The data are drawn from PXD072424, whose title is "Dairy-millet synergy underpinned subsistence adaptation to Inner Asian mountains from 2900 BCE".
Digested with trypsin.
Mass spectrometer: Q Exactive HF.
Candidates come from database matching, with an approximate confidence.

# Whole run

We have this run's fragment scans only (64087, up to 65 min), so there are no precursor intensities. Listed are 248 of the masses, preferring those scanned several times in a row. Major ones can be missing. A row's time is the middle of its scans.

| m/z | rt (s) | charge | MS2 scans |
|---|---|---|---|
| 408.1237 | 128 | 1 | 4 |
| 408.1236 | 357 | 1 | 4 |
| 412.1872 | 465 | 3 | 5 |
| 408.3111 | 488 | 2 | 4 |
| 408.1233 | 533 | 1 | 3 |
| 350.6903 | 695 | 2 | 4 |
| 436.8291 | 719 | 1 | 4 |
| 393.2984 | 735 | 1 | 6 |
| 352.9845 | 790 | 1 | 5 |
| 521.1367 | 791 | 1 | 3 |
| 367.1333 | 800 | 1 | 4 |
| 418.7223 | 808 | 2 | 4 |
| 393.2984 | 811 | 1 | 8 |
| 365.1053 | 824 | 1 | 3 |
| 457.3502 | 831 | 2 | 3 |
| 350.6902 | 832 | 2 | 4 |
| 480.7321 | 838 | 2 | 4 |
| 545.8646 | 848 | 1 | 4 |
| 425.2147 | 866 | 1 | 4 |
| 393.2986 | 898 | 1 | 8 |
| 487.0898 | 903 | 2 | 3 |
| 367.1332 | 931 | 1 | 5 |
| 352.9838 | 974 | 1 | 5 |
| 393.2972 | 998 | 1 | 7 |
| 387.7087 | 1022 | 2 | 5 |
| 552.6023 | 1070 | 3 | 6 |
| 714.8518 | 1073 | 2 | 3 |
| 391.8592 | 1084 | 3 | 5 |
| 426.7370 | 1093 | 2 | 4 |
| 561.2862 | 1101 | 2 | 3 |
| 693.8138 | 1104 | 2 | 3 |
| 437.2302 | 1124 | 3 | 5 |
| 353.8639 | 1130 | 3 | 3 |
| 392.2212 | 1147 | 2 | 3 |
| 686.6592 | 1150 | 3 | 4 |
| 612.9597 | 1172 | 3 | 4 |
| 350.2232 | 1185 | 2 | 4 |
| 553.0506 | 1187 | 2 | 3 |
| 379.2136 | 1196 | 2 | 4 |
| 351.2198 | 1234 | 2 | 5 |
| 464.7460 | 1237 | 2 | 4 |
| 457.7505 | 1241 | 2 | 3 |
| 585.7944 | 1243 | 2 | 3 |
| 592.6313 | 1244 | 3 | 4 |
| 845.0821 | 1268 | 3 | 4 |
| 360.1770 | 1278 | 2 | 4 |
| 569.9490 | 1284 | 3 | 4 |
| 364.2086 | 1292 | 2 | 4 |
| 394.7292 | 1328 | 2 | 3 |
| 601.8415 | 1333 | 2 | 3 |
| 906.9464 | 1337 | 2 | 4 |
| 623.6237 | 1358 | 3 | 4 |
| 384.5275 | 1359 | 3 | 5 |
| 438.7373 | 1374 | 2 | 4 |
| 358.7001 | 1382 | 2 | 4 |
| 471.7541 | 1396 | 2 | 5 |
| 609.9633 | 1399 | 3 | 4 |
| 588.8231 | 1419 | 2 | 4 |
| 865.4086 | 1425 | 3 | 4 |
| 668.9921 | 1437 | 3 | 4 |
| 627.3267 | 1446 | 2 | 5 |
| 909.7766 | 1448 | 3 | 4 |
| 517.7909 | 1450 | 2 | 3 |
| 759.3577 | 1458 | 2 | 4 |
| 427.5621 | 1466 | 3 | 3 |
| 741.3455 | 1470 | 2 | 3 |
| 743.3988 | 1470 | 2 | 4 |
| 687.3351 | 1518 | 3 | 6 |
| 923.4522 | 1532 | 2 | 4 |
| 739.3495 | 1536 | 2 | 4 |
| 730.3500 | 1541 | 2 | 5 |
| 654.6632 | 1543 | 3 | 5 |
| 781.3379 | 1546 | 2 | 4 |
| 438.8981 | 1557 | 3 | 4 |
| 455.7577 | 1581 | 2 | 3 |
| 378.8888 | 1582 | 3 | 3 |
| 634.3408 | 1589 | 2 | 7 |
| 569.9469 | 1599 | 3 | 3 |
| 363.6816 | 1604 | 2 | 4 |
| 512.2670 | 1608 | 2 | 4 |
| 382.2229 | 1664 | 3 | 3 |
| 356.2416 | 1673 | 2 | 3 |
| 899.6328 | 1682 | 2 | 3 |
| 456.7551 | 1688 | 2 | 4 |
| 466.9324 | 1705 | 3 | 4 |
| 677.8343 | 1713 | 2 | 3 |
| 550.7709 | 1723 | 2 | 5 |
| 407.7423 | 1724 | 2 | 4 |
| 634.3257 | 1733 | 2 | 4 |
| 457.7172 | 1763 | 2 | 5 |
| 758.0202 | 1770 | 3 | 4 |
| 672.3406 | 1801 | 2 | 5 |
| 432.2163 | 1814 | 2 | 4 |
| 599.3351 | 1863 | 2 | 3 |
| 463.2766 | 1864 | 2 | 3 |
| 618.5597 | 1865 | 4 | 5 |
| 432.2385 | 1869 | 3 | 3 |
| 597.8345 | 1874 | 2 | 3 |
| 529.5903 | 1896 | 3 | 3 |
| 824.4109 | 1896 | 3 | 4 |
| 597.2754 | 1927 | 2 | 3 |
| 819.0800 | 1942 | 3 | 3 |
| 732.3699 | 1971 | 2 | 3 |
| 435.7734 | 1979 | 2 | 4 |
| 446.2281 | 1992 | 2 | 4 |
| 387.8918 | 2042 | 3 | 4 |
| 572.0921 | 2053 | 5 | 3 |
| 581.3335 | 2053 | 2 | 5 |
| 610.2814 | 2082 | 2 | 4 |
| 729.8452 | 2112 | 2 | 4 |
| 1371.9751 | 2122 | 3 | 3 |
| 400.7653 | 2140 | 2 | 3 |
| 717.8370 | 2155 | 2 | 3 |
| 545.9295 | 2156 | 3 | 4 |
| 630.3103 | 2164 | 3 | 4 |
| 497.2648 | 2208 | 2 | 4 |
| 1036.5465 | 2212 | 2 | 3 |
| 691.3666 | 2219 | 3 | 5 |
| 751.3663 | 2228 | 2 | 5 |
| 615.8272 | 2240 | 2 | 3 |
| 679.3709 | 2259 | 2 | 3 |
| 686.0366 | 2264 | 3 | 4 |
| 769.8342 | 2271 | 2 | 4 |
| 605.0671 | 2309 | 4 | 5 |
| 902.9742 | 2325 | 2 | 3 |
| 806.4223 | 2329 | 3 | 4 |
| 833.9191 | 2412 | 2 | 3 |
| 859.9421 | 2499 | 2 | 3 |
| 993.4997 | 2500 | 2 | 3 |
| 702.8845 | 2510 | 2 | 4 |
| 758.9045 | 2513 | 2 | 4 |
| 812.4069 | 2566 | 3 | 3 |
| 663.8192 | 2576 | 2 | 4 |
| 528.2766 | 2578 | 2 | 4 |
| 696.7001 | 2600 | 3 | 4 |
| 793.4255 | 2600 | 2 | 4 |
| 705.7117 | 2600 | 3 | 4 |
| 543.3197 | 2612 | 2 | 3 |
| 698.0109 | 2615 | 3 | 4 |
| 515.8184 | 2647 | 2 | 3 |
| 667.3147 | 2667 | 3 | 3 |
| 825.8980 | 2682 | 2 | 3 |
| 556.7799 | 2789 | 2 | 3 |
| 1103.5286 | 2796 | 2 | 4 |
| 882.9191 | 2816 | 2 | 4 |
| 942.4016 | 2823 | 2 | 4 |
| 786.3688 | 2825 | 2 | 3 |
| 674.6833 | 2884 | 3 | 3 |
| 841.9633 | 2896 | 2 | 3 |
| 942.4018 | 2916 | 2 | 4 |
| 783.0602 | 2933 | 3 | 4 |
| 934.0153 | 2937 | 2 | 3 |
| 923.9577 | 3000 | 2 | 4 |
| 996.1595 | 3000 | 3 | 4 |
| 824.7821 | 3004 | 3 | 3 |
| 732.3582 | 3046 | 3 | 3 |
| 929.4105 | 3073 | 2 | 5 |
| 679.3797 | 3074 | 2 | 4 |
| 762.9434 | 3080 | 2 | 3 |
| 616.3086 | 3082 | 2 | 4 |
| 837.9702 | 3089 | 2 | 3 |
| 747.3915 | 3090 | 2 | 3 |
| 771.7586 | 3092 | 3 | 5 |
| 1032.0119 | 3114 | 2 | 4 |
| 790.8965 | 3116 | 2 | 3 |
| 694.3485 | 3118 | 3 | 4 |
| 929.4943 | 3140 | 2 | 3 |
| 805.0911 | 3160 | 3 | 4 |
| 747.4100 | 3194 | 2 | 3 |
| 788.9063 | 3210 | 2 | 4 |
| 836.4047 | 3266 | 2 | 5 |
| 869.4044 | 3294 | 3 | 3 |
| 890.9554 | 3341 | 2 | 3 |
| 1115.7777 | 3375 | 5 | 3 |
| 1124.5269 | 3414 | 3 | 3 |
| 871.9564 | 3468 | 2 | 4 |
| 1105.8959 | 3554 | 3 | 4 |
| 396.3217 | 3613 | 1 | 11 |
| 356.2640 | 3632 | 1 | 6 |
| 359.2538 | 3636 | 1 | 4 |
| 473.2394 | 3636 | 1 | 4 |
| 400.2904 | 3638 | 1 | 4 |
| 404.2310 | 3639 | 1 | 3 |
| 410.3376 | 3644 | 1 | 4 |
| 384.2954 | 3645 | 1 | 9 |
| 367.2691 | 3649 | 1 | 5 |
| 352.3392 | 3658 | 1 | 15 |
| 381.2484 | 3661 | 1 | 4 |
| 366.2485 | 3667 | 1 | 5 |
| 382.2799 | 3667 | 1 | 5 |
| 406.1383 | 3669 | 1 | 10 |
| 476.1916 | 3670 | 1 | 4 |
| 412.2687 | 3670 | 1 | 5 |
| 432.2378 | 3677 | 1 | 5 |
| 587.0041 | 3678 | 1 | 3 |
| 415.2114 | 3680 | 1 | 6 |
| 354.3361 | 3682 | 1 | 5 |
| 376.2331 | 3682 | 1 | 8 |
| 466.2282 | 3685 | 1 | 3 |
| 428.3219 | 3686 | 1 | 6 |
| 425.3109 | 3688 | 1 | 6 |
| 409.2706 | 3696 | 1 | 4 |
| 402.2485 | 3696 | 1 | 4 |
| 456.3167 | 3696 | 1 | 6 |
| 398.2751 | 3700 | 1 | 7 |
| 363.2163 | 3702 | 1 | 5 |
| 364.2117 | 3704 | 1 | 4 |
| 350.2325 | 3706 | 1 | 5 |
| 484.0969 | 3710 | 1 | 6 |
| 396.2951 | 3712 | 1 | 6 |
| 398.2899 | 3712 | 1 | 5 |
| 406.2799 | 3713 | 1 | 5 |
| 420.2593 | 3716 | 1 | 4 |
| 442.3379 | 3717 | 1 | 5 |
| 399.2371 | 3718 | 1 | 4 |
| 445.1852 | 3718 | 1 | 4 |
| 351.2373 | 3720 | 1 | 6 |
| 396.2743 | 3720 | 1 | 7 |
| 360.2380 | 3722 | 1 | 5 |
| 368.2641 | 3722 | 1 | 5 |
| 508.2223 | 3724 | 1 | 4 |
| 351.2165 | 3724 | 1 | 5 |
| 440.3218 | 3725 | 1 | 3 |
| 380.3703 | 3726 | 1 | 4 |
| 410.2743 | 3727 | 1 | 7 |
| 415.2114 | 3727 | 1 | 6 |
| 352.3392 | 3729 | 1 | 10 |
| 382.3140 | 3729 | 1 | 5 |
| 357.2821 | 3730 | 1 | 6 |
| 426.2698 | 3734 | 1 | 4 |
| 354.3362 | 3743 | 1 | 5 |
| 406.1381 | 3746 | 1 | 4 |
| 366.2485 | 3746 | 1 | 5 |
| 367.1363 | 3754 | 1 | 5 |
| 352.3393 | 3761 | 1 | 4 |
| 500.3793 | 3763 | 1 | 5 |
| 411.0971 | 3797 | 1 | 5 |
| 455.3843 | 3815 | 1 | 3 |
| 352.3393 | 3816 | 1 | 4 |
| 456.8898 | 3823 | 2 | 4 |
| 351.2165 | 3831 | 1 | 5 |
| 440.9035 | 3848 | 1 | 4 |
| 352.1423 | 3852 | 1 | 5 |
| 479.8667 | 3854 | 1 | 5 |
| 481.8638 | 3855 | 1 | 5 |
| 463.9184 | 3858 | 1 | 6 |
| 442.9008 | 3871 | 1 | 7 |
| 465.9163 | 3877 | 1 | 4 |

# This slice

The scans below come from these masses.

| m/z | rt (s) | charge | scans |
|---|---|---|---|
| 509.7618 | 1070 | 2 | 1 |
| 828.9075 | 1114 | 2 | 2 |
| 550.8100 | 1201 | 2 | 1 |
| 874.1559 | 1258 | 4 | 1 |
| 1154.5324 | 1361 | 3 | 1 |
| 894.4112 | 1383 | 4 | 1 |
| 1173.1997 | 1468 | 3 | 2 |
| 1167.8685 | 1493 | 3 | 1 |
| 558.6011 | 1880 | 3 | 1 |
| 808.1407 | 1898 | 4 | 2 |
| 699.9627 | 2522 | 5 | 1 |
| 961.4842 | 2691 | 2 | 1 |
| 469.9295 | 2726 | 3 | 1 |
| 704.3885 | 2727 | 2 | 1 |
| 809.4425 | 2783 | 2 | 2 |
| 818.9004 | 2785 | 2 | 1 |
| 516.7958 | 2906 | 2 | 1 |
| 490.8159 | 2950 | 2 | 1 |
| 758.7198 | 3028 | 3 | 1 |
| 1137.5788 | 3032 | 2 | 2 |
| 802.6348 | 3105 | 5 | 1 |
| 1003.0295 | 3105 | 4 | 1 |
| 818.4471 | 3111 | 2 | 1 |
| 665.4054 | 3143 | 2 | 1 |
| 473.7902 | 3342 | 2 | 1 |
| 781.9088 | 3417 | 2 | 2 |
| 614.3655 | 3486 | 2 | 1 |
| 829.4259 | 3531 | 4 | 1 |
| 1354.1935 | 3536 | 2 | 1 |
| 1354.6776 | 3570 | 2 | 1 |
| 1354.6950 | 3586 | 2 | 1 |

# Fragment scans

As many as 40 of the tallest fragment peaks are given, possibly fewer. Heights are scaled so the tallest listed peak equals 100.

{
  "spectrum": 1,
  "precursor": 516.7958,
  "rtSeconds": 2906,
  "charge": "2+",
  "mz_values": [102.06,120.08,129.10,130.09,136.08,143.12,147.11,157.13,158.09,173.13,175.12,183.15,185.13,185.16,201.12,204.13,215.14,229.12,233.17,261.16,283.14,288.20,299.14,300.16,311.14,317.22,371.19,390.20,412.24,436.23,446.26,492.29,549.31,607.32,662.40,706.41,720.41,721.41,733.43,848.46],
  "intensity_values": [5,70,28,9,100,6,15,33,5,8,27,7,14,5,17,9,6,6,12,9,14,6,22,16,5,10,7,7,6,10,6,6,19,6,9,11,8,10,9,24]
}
Interpretation: AIDAILFGGR
Probability: 99%
Could also be: -
Fragment annotation: y(1) at 175.12, y(4) at 436.23, y(5) at 549.31, y(6) at 662.40, y(7) at 733.43, y(8) at 848.46, b(2) at 185.13, b(3) at 300.16, b(4) at 371.19, y(1)-NH3 at 158.09, a(2) at 157.13, internal ID-CO at 201.12, internal ID at 229.12, internal LF-CO at 233.17, internal LF at 261.16, Imm-F at 120.08

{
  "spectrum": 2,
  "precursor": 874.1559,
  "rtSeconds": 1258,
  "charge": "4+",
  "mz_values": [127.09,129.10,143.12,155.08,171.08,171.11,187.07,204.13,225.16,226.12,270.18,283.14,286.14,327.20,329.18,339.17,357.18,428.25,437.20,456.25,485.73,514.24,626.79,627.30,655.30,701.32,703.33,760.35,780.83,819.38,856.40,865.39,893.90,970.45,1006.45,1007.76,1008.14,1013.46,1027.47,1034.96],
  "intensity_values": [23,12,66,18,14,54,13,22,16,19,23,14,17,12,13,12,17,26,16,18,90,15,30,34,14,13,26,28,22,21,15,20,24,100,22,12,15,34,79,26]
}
Interpretation: GLVGEP(+15.99)GP(+15.99)AGSKGESGNKGEP(+15.99)GSAGP(+15.99)QGPP(+15.99)GPSGEEGK
Probability: 25%
Could also be: other, 75%
Fragment annotation: y(2) at 204.13, y(7) at 703.33, y(8) at 760.35, y(9)++ at 437.20, y(10) at 970.45, y(10)++ at 485.73, y(11) at 1027.47, y(11)++ at 514.24, y(33)+++ at 1013.46, b(2) at 171.11, b(3) at 270.18, b(4) at 327.20, b(5) at 456.25, y(1)-H2O at 129.10, a(2) at 143.12, a(5) at 428.25, internal GP-CO at 127.09, internal GP at 155.08, internal P(+15.99)G at 171.08, internal GE at 187.07, internal QGP at 283.14, internal VGE at 286.14

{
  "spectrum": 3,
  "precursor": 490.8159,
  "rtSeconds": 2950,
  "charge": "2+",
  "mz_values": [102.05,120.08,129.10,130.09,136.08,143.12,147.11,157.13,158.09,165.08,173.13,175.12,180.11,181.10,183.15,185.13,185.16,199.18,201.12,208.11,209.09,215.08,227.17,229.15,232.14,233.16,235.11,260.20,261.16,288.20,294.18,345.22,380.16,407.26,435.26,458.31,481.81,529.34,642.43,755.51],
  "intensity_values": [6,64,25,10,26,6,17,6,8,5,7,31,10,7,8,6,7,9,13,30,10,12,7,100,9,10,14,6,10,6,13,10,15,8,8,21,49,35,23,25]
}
Interpretation: QPILALLGR
Probability: 99%
Could also be: -
Fragment annotation: y(1) at 175.12, y(2) at 232.14, y(3) at 345.22, y(4) at 458.31, y(5) at 529.34, y(6) at 642.43, y(7) at 755.51, y(1)-NH3 at 158.09, b(2)-H2O at 208.11, b(2)-NH3 at 209.09, b(4)-NH3 at 435.26, precursor-H2O++ at 481.81

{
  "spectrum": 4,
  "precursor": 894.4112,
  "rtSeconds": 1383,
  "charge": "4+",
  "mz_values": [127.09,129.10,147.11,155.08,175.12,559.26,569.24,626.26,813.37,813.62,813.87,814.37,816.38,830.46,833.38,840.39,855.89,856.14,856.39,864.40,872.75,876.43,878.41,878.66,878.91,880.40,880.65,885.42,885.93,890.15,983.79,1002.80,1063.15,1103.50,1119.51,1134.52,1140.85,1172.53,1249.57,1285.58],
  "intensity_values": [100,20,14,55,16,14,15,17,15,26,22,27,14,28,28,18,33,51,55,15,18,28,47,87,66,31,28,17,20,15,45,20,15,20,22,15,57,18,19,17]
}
Interpretation: GPP(+15.99)GPM(+15.99)GPP(+15.99)GLAGPP(+15.99)GESGREGAP(+15.99)GAEGSP(+15.99)GRDGSP(+15.99)GAK
Probability: 35%
Could also be: other, 65%
Fragment annotation: y(1) at 147.11, y(12)++ at 559.26, y(25)++ at 1172.53, y(26)+++ at 814.37, y(27)++ at 1249.57, y(27)+++ at 833.38, y(32)+++ at 983.79, y(33)+++ at 1002.80, y(37)+++ at 1140.85, y(37)++++ at 855.89, b(2) at 155.08, b(6) at 569.24, b(7) at 626.26, b(13) at 1134.52, b(35)+++ at 1063.15, y(1)-H2O at 129.10, a(2) at 127.09, precursor-CH4SO++++ at 878.41, precursor-NH3++++ at 890.15, y(37)++++ iso1 at 856.14, y(37)++++ iso2 at 856.39, precursor-CH4SO++++ iso1 at 878.66, precursor-CH4SO++++ iso2 at 878.91

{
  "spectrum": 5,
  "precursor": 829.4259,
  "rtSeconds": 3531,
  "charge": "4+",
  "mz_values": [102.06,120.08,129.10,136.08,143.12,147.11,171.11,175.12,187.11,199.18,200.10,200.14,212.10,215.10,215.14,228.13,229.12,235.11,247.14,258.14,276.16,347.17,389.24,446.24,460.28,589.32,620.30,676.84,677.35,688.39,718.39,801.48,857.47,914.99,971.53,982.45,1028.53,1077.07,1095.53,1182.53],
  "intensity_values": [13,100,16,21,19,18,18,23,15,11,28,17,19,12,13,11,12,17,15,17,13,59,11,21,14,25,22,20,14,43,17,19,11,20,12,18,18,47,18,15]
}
Interpretation: GLSTGLGDEGGFAPNLDSNREALELIVEAIEK
Probability: 90%
Could also be: -
Fragment annotation: y(1) at 147.11, y(2) at 276.16, y(3) at 389.24, y(4) at 460.28, y(5) at 589.32, y(6) at 688.39, y(7) at 801.48, y(15)++ at 857.47, y(16)++ at 914.99, y(17)++ at 971.53, y(18)++ at 1028.53, y(19)++ at 1077.07, y(19)+++ at 718.39, b(2) at 171.11, b(3) at 258.14, y(1)-H2O at 129.10, a(2) at 143.12, internal NL-CO at 200.14, internal PN at 212.10, internal NL at 228.13, internal LD at 229.12, Imm-E at 102.06, Imm-F at 120.08

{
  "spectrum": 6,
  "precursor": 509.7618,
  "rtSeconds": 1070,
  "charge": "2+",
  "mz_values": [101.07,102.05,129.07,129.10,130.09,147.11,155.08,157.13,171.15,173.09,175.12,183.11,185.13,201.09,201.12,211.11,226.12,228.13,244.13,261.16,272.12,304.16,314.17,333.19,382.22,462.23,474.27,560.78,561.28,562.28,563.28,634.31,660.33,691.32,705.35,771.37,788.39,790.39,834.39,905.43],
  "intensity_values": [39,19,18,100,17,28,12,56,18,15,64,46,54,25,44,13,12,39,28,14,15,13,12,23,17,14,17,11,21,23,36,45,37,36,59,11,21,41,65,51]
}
Interpretation: IAEAATESAR
Probability: 99%
Could also be: -
Fragment annotation: y(1) at 175.12, y(3) at 333.19, y(4) at 462.23, y(5) at 563.28, y(6) at 634.31, y(7) at 705.35, y(8) at 834.39, y(9) at 905.43, b(2) at 185.13, b(3) at 314.17, a(2) at 157.13, internal AAT-H2O at 226.12, internal AAT at 244.13, internal AEA at 272.12, Imm-E at 102.05

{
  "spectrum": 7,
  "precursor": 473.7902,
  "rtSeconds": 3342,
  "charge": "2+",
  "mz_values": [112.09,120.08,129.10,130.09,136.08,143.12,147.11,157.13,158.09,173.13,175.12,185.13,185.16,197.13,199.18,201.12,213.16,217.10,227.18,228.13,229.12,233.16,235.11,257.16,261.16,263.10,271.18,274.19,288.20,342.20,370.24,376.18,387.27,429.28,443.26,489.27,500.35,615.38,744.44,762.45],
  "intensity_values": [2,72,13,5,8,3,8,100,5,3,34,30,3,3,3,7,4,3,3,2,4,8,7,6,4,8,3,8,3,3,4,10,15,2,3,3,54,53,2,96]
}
Interpretation: ALFDLLVR
Probability: 99%
Could also be: -
Fragment annotation: y(1) at 175.12, y(2) at 274.19, y(3) at 387.27, y(4) at 500.35, y(5) at 615.38, y(6) at 762.45, b(2) at 185.13, y(1)-NH3 at 158.09, y(2)-NH3 at 257.16, y(3)-NH3 at 370.24, y(6)-H2O at 744.44, a(2) at 157.13, internal LV-CO at 185.16, internal LL-CO at 199.18, internal DL-CO at 201.12, internal LV at 213.16, internal LL at 227.18, internal DL at 229.12, internal LF-CO at 233.16, internal FD-CO at 235.11, internal LF at 261.16, internal FD at 263.10, internal DLL at 342.20, internal LFD at 376.18, internal LFDL at 489.27, Imm-R-NH3 at 112.09, Imm-F at 120.08

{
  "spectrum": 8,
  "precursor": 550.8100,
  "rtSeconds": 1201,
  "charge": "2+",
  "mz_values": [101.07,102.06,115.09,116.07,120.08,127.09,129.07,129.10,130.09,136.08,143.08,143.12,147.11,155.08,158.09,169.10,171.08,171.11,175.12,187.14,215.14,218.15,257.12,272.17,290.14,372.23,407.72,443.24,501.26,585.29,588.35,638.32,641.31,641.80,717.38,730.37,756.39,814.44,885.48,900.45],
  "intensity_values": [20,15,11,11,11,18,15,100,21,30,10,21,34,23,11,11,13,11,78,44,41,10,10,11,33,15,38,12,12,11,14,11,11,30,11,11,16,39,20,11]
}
Interpretation: TIAPELSVNR selected as M+1
Probability: 35%
Could also be: TIAEPLSVNR selected as M+1, 15%; other, 50%
These differ by one swap of neighbours.
Fragment annotation, taking the likeliest candidate: y(1) at 175.12, y(5) at 588.35, y(6) at 717.38, y(7) at 814.44, y(7)++ at 407.72, y(8) at 885.48, y(8)++ at 443.24, b(2) at 215.14, y(1)-NH3 at 158.09, a(2) at 187.14, Imm-E at 102.06

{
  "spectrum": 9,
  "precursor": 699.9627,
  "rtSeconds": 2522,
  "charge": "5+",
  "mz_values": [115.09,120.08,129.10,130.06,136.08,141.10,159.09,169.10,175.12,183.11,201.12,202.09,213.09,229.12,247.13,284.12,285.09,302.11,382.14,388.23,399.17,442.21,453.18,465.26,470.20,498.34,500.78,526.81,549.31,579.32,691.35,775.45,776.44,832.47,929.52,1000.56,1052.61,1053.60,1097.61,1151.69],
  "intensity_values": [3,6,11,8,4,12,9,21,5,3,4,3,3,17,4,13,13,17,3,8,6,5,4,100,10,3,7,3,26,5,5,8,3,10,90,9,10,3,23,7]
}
Interpretation: GLARN(+0.98)VQVYNPTPNSLDVRWDPAPGPVLQYR selected as M+2
Probability: 20%
Could also be: GLARNVQVYN(+0.98)PTPNSLDVRWDPAPGPVLQYR selected as M+2, 15%; GLARNVQVYNPTPN(+0.98)SLDVRWDPAPGPVLQYR selected as M+2, 15%; GLARNVQVYNPTPNSLDVRWDPAPGPVLQYR selected as M+3, 5%; other, 45%
The 1 Da shift has two readings: isotope or deamidation.
Fragment annotation, taking the likeliest candidate: y(1) at 175.12, y(4) at 579.32, y(6) at 775.45, y(6)++ at 388.23, y(7) at 832.47, y(8) at 929.52, y(8)++ at 465.26, y(9) at 1000.56, y(9)++ at 500.78, y(10) at 1097.61, y(10)++ at 549.31, y(12)-NH3++ at 691.35, internal PA-CO at 141.10, internal PA at 169.10, internal SL-H2O at 183.11, internal SL at 201.12, internal DP at 213.09, internal LD at 229.12, internal DPA at 284.12, internal WD at 302.11, internal WDP at 399.17, internal WDPA at 470.20, Imm-Y at 136.08, Imm-W at 159.09

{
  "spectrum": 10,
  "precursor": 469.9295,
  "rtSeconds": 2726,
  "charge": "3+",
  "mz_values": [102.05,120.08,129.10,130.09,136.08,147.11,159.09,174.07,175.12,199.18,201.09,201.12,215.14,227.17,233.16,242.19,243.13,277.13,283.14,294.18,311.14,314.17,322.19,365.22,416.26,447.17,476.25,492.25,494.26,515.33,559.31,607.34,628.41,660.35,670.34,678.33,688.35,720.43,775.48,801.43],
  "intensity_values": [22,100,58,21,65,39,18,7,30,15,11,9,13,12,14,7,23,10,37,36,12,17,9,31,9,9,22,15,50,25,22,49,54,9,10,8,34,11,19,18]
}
Interpretation: KLTTDELIEAFK
Probability: 99%
Could also be: -
Fragment annotation: y(1) at 147.11, y(2) at 294.18, y(3) at 365.22, y(4) at 494.26, y(5) at 607.34, y(6) at 720.43, b(2) at 242.19, b(5) at 559.31, b(6) at 688.35, b(7) at 801.43, y(1)-H2O at 129.10, y(1)-NH3 at 130.09, y(4)-H2O at 476.25, b(6)-H2O at 670.34, a(6) at 660.35, internal LI-CO at 199.18, internal EA at 201.09, internal LT at 215.14, internal LI at 227.17, internal EL at 243.13, internal IEA at 314.17, internal TTDE at 447.17, Imm-E at 102.05, Imm-F at 120.08

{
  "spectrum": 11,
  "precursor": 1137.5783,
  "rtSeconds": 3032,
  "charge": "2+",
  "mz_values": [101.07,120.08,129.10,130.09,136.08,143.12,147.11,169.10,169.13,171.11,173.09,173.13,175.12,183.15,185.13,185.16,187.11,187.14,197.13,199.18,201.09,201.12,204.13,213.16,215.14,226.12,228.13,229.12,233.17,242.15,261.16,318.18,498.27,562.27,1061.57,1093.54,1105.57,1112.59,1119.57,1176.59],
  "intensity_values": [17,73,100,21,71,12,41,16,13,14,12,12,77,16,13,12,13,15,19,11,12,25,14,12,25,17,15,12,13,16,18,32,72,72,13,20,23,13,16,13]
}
Interpretation: FLGFEQTFKN(+0.98)ALTTLPM(+15.99)GGGK
Probability: 50%
Could also be: FLGFEQTFKN(+0.98)ALTTLP(+15.99)MGGGK, 30%; other, 20%
The peaks do not settle the modification site.
Fragment annotation, taking the likeliest candidate: y(1) at 147.11, y(2) at 204.13, y(6) at 562.27, y(11) at 1061.57, y(12) at 1176.59, b(2) at 261.16, b(3) at 318.18, y(1)-H2O at 129.10, y(1)-NH3 at 130.09, y(2)-NH3 at 187.11, y(6)-CH4SO at 498.27, y(12)-CH4SO at 1112.59, a(2) at 233.17, precursor-CH4SO++ at 1105.57, Imm-Q at 101.07, Imm-F at 120.08

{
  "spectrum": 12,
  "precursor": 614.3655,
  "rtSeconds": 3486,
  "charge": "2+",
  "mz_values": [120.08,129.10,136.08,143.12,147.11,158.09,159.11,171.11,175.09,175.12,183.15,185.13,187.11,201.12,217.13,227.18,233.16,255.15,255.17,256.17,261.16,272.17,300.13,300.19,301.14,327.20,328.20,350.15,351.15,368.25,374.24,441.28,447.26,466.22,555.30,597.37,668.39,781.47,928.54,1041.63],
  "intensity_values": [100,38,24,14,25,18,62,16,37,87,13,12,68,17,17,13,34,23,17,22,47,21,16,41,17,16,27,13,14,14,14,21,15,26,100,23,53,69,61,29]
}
Interpretation: SVLFIIPWPR
Probability: 99%
Could also be: -
Fragment annotation: y(1) at 175.12, y(2) at 272.17, y(4) at 555.30, y(5) at 668.39, y(6) at 781.47, y(7) at 928.54, y(8) at 1041.63, b(2) at 187.11, b(3) at 300.19, b(4) at 447.26, y(1)-NH3 at 158.09, y(2)-NH3 at 255.15, a(2) at 159.11, internal II at 227.18, internal LF-CO at 233.16, internal LF at 261.16, internal LFI at 374.24, Imm-F at 120.08

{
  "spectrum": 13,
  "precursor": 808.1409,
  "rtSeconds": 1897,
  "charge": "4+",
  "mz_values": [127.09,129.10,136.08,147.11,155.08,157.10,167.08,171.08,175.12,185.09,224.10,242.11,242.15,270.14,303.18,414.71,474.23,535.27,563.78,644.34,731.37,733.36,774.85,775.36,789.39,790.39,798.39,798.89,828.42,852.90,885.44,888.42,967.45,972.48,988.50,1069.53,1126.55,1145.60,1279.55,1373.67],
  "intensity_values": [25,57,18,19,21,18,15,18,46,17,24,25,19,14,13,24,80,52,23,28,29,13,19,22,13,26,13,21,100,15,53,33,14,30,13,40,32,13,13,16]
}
Interpretation: GPSGP(+15.99)P(+15.99)GPDGNKGEP(+15.99)GVVGAVGTAGPSGPSGLP(+15.99)GER
Probability: 20%
Could also be: GPSGPP(+15.99)GP(+15.99)DGNKGEP(+15.99)GVVGAVGTAGPSGPSGLP(+15.99)GER, 20%; other, 60%
The peaks do not settle the modification site.
Fragment annotation, taking the likeliest candidate: y(1) at 175.12, y(4) at 474.23, y(6) at 644.34, y(7) at 731.37, y(8) at 828.42, y(8)++ at 414.71, y(9) at 885.44, y(10) at 972.48, y(11) at 1069.53, y(11)++ at 535.27, y(12) at 1126.55, y(12)++ at 563.78, b(2) at 155.08, b(3) at 242.11, b(14) at 1279.55, b(17)++ at 774.85, b(19)++ at 852.90, b(20)++ at 888.42, b(3)-H2O at 224.10, a(2) at 127.09, internal GV-CO at 129.10, internal GV at 157.10, internal PS-H2O at 167.08, internal GP(+15.99) at 171.08, internal PS at 185.09, internal P(+15.99)GV at 270.14, b(17)++ iso1 at 775.36

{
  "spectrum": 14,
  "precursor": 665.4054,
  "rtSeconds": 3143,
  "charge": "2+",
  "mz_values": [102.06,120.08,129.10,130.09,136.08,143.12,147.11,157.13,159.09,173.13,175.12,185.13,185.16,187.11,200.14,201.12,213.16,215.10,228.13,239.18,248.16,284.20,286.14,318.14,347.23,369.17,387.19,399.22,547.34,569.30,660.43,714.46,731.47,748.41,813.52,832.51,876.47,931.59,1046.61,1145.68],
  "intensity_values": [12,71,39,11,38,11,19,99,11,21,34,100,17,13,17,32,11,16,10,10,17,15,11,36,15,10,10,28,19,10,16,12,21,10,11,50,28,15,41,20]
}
Interpretation: ALVDVTALSLVTK
Probability: 99%
Could also be: -
Fragment annotation: y(1) at 147.11, y(2) at 248.16, y(3) at 347.23, y(5) at 547.34, y(6) at 660.43, y(7) at 731.47, y(8) at 832.51, y(9) at 931.59, y(10) at 1046.61, y(11) at 1145.68, b(2) at 185.13, b(3) at 284.20, b(4) at 399.22, y(1)-H2O at 129.10, y(1)-NH3 at 130.09, a(2) at 157.13, internal VT-CO at 173.13, internal LV-CO at 185.16, internal VD-CO at 187.11, internal VT at 201.12, internal LV at 213.16, internal VD at 215.10, internal DVTA at 387.19

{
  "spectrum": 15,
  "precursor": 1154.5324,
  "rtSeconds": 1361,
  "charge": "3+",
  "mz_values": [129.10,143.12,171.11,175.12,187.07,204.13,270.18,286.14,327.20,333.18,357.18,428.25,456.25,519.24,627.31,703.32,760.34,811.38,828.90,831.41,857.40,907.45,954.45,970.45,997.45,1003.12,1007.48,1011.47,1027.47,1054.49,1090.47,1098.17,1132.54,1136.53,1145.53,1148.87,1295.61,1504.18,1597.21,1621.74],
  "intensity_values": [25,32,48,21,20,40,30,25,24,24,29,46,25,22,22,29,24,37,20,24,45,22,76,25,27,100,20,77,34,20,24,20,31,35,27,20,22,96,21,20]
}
Interpretation: no confident match

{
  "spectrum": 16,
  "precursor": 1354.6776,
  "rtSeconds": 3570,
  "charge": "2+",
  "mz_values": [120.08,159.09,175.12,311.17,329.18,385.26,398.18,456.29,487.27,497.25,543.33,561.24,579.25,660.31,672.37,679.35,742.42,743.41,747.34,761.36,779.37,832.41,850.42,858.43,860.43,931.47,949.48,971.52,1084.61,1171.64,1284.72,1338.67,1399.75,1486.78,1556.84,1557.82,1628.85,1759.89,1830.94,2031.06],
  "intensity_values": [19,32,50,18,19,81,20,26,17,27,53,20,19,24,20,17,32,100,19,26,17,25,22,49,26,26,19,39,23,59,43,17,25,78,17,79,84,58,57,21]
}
Interpretation: VAGTWYSLAMAASDISLLDAQ(+0.98)SAPLR
Probability: 99%
Could also be: -
Fragment annotation: y(1) at 175.12, y(3) at 385.26, y(4) at 456.29, y(5) at 543.33, y(6) at 672.37, y(7) at 743.41, y(8) at 858.43, y(9) at 971.52, y(10) at 1084.61, y(11) at 1171.64, y(12) at 1284.72, y(13) at 1399.75, y(14) at 1486.78, y(15) at 1557.82, y(16) at 1628.85, y(17) at 1759.89, y(18) at 1830.94, y(20) at 2031.06, b(4) at 329.18, b(9) at 949.48, b(4)-H2O at 311.17, b(5)-H2O at 497.25, b(6)-H2O at 660.31, b(7)-H2O at 747.34, b(8)-H2O at 860.43, b(9)-H2O at 931.47, Imm-W at 159.09

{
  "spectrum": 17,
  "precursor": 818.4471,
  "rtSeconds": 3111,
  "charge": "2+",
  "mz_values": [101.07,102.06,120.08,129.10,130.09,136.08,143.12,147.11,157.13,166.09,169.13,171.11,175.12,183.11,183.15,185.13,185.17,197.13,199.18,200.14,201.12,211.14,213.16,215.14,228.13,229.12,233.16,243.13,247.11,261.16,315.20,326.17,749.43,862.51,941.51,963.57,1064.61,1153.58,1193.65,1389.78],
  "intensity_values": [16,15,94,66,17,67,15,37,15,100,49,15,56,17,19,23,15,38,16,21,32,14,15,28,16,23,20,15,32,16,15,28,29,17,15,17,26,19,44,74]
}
Interpretation: VM(+15.99)PVETTISIVFQR
Probability: 99%
Could also be: -
Fragment annotation: y(1) at 175.12, y(6) at 749.43, y(7) at 862.51, y(8) at 963.57, y(9) at 1064.61, y(10) at 1193.65, y(12) at 1389.78, b(2) at 247.11, b(2)-CH4SO at 183.11, internal PVE at 326.17, Imm-Q at 101.07, Imm-E at 102.06, Imm-F at 120.08

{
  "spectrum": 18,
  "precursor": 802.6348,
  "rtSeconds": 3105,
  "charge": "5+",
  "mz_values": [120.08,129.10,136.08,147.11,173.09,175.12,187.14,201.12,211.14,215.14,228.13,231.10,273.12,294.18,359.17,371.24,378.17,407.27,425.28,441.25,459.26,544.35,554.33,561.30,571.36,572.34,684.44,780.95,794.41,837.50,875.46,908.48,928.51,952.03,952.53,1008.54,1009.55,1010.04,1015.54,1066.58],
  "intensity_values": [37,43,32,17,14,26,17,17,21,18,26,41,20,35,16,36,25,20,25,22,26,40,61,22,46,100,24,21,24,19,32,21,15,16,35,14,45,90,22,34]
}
Interpretation: TTLDAIKPEDNGKIVIGFRPESLDVIAAEDDLSIPVR selected as M+2
Probability: 45%
Could also be: TTLDAIKPEDN(+0.98)GKIVIGFRPESLDVIAAEDDLSIPVR selected as M+1, 15%; other, 40%
The 1 Da shift has two readings: isotope or deamidation.
Fragment annotation, taking the likeliest candidate: y(1) at 175.12, y(3) at 371.24, y(5) at 571.36, y(6) at 684.44, y(24)+++ at 875.46, y(5)-NH3 at 554.33, Imm-F at 120.08

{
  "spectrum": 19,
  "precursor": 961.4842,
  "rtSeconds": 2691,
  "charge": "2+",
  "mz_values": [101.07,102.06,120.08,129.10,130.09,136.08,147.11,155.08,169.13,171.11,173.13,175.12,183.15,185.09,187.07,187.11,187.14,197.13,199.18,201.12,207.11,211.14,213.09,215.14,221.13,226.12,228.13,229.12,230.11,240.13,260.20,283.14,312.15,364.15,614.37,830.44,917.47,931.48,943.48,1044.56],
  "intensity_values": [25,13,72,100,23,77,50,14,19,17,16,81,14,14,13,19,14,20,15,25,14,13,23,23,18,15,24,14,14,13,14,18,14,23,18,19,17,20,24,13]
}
Interpretation: unassigned

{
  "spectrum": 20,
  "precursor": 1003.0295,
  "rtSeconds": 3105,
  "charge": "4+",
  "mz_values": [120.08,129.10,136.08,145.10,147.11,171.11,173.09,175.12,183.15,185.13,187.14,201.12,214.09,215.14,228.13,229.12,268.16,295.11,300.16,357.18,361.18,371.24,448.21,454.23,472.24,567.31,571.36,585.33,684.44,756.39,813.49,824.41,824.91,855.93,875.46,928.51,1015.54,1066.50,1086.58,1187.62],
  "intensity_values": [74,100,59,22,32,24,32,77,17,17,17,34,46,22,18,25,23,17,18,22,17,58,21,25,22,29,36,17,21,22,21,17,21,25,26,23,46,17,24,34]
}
Interpretation: TTLDAIKPEDN(+0.98)GKIVIGFRPESLDVIAAEDDLSIPVR selected as M+1
Probability: 55%
Could also be: other, 45%
Fragment annotation: y(1) at 175.12, y(3) at 371.24, y(5) at 571.36, y(6) at 684.44, b(17)-NH3++ at 875.46, internal LDA at 300.16, Imm-F at 120.08

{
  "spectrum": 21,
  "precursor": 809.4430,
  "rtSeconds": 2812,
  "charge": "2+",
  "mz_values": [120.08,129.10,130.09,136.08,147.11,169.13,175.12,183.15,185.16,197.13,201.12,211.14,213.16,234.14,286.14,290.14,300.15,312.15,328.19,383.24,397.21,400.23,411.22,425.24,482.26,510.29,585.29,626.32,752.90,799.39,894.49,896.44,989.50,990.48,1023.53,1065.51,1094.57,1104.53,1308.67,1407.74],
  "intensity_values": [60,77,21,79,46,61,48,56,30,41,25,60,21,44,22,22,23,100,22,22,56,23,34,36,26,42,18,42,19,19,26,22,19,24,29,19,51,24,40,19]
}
Interpretation: IPVDVAEGDLVIYSK
Probability: 99%
Could also be: -
Fragment annotation: y(1) at 147.11, y(2) at 234.14, y(3) at 397.21, y(4) at 510.29, y(8) at 894.49, y(9) at 1023.53, y(10) at 1094.57, y(12) at 1308.67, y(13) at 1407.74, y(14)++ at 752.90, b(2) at 211.14, b(4) at 425.24, b(9) at 896.44, y(1)-H2O at 129.10, y(1)-NH3 at 130.09, a(2) at 183.15, internal PV-CO at 169.13, internal LV-CO at 185.16, internal PV at 197.13, internal LV at 213.16, internal DVA at 286.14, internal VAE at 300.15, internal PVD at 312.15, internal DLV at 328.19, internal PVDV at 411.22, internal PVDVA at 482.26, Imm-Y at 136.08

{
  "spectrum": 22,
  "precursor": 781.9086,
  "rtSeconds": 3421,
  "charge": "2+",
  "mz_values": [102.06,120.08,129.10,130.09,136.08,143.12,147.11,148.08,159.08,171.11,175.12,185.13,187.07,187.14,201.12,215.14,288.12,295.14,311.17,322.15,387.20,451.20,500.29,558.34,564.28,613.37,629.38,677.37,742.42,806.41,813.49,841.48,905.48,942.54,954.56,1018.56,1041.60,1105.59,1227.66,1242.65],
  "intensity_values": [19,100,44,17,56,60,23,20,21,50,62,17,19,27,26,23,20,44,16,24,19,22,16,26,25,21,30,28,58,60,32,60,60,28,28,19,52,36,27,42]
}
Interpretation: GLTGESLVELLEM(+15.99)R
Probability: 99%
Could also be: -
Fragment annotation: y(1) at 175.12, y(2) at 322.15, y(3) at 451.20, y(4) at 564.28, y(5) at 677.37, y(6) at 806.41, y(7) at 905.48, y(8) at 1018.56, y(9) at 1105.59, b(2) at 171.11, y(3)-CH4SO at 387.20, y(4)-CH4SO at 500.29, y(5)-CH4SO at 613.37, y(7)-CH4SO at 841.48, y(8)-CH4SO at 954.56, y(9)-CH4SO at 1041.60, y(11)-CH4SO at 1227.66, b(4)-H2O at 311.17, a(2) at 143.12, internal TGE at 288.12, Imm-E at 102.06

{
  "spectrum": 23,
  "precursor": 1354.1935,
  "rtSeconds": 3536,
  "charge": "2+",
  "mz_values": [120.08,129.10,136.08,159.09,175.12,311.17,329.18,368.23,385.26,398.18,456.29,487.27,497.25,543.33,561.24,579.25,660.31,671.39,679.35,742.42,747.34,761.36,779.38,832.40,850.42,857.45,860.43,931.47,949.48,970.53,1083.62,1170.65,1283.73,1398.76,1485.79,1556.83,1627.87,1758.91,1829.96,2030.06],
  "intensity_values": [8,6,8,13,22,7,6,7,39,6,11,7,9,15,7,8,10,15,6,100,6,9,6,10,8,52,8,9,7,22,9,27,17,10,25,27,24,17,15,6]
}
Compared with scan 16, this peptide measures about 0.97 Da lighter. Recurring here: that scan's b(4), b(9), y(1), y(3), y(4) and y(5). Moved by the same mass: scan 16's y(7) to 742.42, y(8) to 857.45, y(9) to 970.53, y(10) to 1083.62, y(11) to 1170.65.
Interpretation: VAGTWYSLAMAASDISLLDAQSAPLR
Probability: 99%
Could also be: -
Fragment annotation: y(1) at 175.12, y(3) at 385.26, y(4) at 456.29, y(5) at 543.33, y(6) at 671.39, y(7) at 742.42, y(8) at 857.45, y(9) at 970.53, y(10) at 1083.62, y(11) at 1170.65, y(12) at 1283.73, y(13) at 1398.76, y(14) at 1485.79, y(15) at 1556.83, y(16) at 1627.87, y(17) at 1758.91, y(18) at 1829.96, y(20) at 2030.06, b(4) at 329.18, b(9) at 949.48, y(3)-NH3 at 368.23, b(4)-H2O at 311.17, b(5)-H2O at 497.25, b(6)-H2O at 660.31, b(7)-H2O at 747.34, b(8)-H2O at 860.43, b(9)-H2O at 931.47, Imm-Y at 136.08, Imm-W at 159.09

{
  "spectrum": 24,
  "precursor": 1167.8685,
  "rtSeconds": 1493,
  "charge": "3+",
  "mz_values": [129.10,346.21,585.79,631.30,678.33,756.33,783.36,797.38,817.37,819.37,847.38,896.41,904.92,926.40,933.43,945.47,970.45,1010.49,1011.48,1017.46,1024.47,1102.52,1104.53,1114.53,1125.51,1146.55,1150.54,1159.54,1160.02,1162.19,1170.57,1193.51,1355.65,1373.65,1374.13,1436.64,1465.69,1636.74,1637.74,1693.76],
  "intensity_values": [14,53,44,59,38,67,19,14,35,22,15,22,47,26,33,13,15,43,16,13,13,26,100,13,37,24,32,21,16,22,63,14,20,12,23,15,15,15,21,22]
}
Interpretation: GAP(+15.99)GDRGEP(+15.99)GPP(+15.99)GPAGFAGPP(+15.99)GADGQPGAKGEP(+15.99)GDAGAK
Probability: 30%
Could also be: other, 70%
Fragment annotation: y(4) at 346.21, y(7) at 631.30, y(9) at 817.37, y(10) at 945.47, y(13) at 1170.57, y(13)++ at 585.79, y(15) at 1355.65, y(15)++ at 678.33, y(20)++ at 904.92, y(21)++ at 933.43, b(8) at 756.33, b(10) at 926.40, b(13) at 1193.51, b(17)++ at 783.36, b(18) at 1636.74, b(19) at 1693.76, b(19)++ at 847.38, y(1)-H2O at 129.10, y(20)-NH3++ at 896.41, precursor-NH3+++ at 1162.19, b(18) iso1 at 1637.74

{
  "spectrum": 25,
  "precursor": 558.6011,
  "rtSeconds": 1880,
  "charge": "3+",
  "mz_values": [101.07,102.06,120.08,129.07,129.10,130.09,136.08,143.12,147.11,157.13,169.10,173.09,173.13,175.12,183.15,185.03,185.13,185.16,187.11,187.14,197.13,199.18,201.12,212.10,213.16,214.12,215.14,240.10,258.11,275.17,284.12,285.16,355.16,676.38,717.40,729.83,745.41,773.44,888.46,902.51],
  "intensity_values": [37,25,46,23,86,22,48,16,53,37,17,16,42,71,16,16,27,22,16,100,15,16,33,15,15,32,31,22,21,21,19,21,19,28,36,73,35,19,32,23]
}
Interpretation: TIAEEDRDYYLER selected as M+1
Probability: 30%
Could also be: other, 70%
Fragment annotation: y(1) at 175.12, y(11)++ at 729.83, b(2) at 215.14, b(2)-H2O at 197.13, a(2) at 187.14, Imm-E at 102.06, Imm-Y at 136.08

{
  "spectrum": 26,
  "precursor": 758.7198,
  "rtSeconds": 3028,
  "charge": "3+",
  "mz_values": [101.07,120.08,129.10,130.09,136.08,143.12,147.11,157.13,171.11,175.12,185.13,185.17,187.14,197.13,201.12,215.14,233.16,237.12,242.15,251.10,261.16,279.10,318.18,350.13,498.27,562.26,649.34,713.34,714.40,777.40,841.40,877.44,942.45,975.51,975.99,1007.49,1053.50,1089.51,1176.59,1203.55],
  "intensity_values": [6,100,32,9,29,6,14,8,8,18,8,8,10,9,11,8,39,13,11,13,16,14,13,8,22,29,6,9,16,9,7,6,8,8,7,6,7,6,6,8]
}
Interpretation: FLGFEQTFKN(+0.98)ALTTLPM(+15.99)GGGK
Probability: 45%
Could also be: FLGFEQTFKN(+0.98)ALTTLP(+15.99)MGGGK, 40%; other, 15%
The peaks do not settle the modification site.
Fragment annotation, taking the likeliest candidate: y(1) at 147.11, y(6) at 562.26, y(9) at 877.44, y(12) at 1176.59, b(2) at 261.16, b(3) at 318.18, b(18)++ at 1007.49, y(1)-H2O at 129.10, y(1)-NH3 at 130.09, y(6)-CH4SO at 498.27, a(2) at 233.16, internal LG-CO at 143.12, internal AL-CO at 157.13, internal LG at 171.11, internal AL at 185.13, internal LT-CO at 187.14, internal LT-H2O at 197.13, internal LT at 215.14, Imm-Q at 101.07, Imm-F at 120.08

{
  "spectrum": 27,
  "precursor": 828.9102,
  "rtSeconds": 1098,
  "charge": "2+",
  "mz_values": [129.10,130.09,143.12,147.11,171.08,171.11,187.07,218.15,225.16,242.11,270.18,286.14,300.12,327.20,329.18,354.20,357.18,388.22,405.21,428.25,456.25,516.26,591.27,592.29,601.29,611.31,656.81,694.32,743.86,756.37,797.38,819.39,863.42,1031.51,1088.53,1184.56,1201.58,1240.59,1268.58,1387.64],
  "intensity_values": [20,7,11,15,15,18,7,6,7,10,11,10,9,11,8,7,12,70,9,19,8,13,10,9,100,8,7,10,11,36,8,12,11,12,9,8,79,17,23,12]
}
Interpretation: GLVGEP(+15.99)GPAGSKGESGNK
Probability: 90%
Could also be: -
Fragment annotation: y(1) at 147.11, y(4) at 405.21, y(6) at 591.27, y(9) at 863.42, y(11) at 1031.51, y(11)++ at 516.26, y(12) at 1088.53, y(13) at 1201.58, y(13)++ at 601.29, y(15) at 1387.64, y(15)++ at 694.32, y(16)++ at 743.86, b(2) at 171.11, b(3) at 270.18, b(4) at 327.20, b(5) at 456.25, y(1)-H2O at 129.10, y(1)-NH3 at 130.09, y(13)-NH3 at 1184.56, y(13)-H2O++ at 592.29, y(14)-H2O++ at 656.81, a(2) at 143.12, a(5) at 428.25, internal P(+15.99)G at 171.08, internal GE at 187.07, internal VGE at 286.14, internal GEP(+15.99) at 300.12

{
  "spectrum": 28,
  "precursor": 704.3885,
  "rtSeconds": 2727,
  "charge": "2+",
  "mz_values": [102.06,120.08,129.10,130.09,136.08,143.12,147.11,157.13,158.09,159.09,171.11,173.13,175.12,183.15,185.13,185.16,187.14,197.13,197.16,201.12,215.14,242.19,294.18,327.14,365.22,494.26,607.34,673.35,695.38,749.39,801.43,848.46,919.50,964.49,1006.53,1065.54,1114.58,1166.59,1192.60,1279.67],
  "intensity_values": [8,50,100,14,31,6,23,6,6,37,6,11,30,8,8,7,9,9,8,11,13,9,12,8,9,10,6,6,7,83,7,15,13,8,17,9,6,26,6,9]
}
The same neutral mass as scan 10, in a different charge state and at about the same time. The peaks in common include scan 10's b(2), b(7), y(1), y(2), y(3), y(4) and y(5).
Interpretation: KLTTDELIEAFK
Probability: 99%
Could also be: -
Fragment annotation: y(1) at 147.11, y(2) at 294.18, y(3) at 365.22, y(4) at 494.26, y(5) at 607.34, y(8) at 964.49, y(9) at 1065.54, y(10) at 1166.59, y(11) at 1279.67, b(2) at 242.19, b(7) at 801.43, y(1)-H2O at 129.10, y(1)-NH3 at 130.09, precursor-H2O++ at 695.38, Imm-E at 102.06, Imm-F at 120.08

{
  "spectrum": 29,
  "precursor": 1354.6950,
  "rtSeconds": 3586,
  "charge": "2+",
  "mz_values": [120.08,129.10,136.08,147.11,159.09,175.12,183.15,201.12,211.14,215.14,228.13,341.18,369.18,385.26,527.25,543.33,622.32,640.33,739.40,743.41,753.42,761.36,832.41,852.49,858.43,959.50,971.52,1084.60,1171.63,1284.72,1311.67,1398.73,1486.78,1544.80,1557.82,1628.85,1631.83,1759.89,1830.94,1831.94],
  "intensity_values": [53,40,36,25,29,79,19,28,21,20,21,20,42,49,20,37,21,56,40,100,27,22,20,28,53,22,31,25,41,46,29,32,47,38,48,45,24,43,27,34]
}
The same precursor as scan 16 and at about the same time. Recurring here: scan 16's y(10), y(11), y(12), y(14), y(15), y(16), y(17) and y(18).
Interpretation: VAGTWYSLAMAASDISLLDAQ(+0.98)SAPLR
Probability: 90%
Could also be: -
Fragment annotation: y(1) at 175.12, y(3) at 385.26, y(5) at 543.33, y(7) at 743.41, y(8) at 858.43, y(9) at 971.52, y(10) at 1084.60, y(11) at 1171.63, y(12) at 1284.72, y(14) at 1486.78, y(15) at 1557.82, y(16) at 1628.85, y(17) at 1759.89, y(18) at 1830.94, b(3) at 228.13, internal PL-CO at 183.15, internal SL at 201.12, internal PL at 211.14, Imm-Y at 136.08, Imm-W at 159.09, y(18) iso1 at 1831.94

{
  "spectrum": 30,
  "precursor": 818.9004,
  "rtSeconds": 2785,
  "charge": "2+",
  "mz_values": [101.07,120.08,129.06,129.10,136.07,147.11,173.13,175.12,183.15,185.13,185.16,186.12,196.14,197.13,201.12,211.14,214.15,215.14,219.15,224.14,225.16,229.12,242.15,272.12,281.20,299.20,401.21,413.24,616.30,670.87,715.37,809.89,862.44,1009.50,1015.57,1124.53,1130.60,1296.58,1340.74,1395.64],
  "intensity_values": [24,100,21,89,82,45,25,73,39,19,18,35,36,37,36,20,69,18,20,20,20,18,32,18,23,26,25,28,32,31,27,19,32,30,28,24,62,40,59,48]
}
Interpretation: QLVGDDFFVTNPER
Probability: 99%
Could also be: -
Fragment annotation: y(1) at 175.12, y(3) at 401.21, y(5) at 616.30, y(6) at 715.37, y(7) at 862.44, y(8) at 1009.50, y(9) at 1124.53, y(11) at 1296.58, y(12) at 1395.64, b(2) at 242.15, b(2)-H2O at 224.14, a(1) at 101.07, a(2) at 214.15, precursor-H2O++ at 809.89, internal VT-CO at 173.13, internal VT at 201.12, internal VGD at 272.12, Imm-F at 120.08

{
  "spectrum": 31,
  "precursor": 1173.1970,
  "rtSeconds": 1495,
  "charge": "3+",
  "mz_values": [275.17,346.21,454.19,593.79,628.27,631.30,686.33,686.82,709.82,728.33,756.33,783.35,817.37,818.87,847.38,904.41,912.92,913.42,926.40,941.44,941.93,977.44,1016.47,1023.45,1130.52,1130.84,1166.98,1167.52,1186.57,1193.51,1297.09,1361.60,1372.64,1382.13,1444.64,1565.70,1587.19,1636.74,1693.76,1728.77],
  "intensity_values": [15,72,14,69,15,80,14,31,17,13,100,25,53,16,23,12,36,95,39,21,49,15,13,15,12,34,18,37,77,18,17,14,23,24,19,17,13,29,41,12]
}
Interpretation: GAP(+15.99)GDRGEP(+15.99)GPP(+15.99)GPAGFAGPP(+15.99)GADGQP(+15.99)GAKGEP(+15.99)GDAGAK
Probability: 30%
Could also be: other, 70%
Fragment annotation: y(3) at 275.17, y(4) at 346.21, y(7) at 631.30, y(9) at 817.37, y(13) at 1186.57, y(13)++ at 593.79, y(15)++ at 686.33, y(20)++ at 912.92, y(21)++ at 941.44, y(37)+++ at 1130.52, b(8) at 756.33, b(10) at 926.40, b(11) at 1023.45, b(13) at 1193.51, b(15) at 1361.60, b(16)++ at 709.82, b(17) at 1565.70, b(17)++ at 783.35, b(18) at 1636.74, b(18)++ at 818.87, b(19) at 1693.76, b(19)++ at 847.38, b(23)++ at 1016.47, y(20)-NH3++ at 904.41, y(31)-H2O++ at 1372.64, a(8) at 728.33, precursor-NH3+++ at 1167.52, internal PP(+15.99)GAD at 454.19, internal P(+15.99)GDRGE at 628.27

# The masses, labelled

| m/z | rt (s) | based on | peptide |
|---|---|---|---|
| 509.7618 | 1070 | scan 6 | IAEAATESAR |
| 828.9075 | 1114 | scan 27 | GLVGEP(+15.99)GPAGSKGESGNK |
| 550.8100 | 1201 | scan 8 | TIAPELSVNR selected as M+1 (only a guess) |
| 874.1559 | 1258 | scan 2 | GLVGEP(+15.99)GP(+15.99)AGSKGESGNKGEP(+15.99)GSAGP(+15.99)QGPP(+15.99)GPSGEEGK (only a guess) |
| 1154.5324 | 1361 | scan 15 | no label |
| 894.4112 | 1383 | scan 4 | GPP(+15.99)GPM(+15.99)GPP(+15.99)GLAGPP(+15.99)GESGREGAP(+15.99)GAEGSP(+15.99)GRDGSP(+15.99)GAK (only a guess) |
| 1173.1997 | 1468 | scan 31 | GAP(+15.99)GDRGEP(+15.99)GPP(+15.99)GPAGFAGPP(+15.99)GADGQP(+15.99)GAKGEP(+15.99)GDAGAK (only a guess) |
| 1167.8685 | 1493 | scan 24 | GAP(+15.99)GDRGEP(+15.99)GPP(+15.99)GPAGFAGPP(+15.99)GADGQPGAKGEP(+15.99)GDAGAK (only a guess) |
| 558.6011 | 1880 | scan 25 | TIAEEDRDYYLER selected as M+1 (only a guess) |
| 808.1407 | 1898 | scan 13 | GPSGP(+15.99)P(+15.99)GPDGNKGEP(+15.99)GVVGAVGTAGPSGPSGLP(+15.99)GER (only a guess) |
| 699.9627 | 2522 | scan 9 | GLARN(+0.98)VQVYNPTPNSLDVRWDPAPGPVLQYR selected as M+2 (only a guess) |
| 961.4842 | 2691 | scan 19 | no label |
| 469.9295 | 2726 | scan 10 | KLTTDELIEAFK |
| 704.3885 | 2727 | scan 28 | KLTTDELIEAFK |
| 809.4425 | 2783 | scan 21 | IPVDVAEGDLVIYSK |
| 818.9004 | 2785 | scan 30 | QLVGDDFFVTNPER |
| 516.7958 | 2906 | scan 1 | AIDAILFGGR |
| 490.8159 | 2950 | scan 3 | QPILALLGR |
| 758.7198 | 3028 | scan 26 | FLGFEQTFKN(+0.98)ALTTLPM(+15.99)GGGK (site uncertain) |
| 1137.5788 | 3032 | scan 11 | FLGFEQTFKN(+0.98)ALTTLPM(+15.99)GGGK (only a guess) |
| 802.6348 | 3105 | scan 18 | TTLDAIKPEDNGKIVIGFRPESLDVIAAEDDLSIPVR selected as M+2 (only a guess) |
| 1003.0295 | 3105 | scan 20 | TTLDAIKPEDN(+0.98)GKIVIGFRPESLDVIAAEDDLSIPVR selected as M+1 (uncertain) |
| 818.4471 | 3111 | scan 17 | VM(+15.99)PVETTISIVFQR |
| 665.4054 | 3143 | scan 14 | ALVDVTALSLVTK |
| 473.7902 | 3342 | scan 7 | ALFDLLVR |
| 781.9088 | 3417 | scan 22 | GLTGESLVELLEM(+15.99)R |
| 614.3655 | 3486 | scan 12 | SVLFIIPWPR |
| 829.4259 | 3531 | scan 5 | GLSTGLGDEGGFAPNLDSNREALELIVEAIEK |
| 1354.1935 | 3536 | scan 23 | VAGTWYSLAMAASDISLLDAQSAPLR |
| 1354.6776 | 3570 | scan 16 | VAGTWYSLAMAASDISLLDAQ(+0.98)SAPLR |
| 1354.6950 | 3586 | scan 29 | VAGTWYSLAMAASDISLLDAQ(+0.98)SAPLR |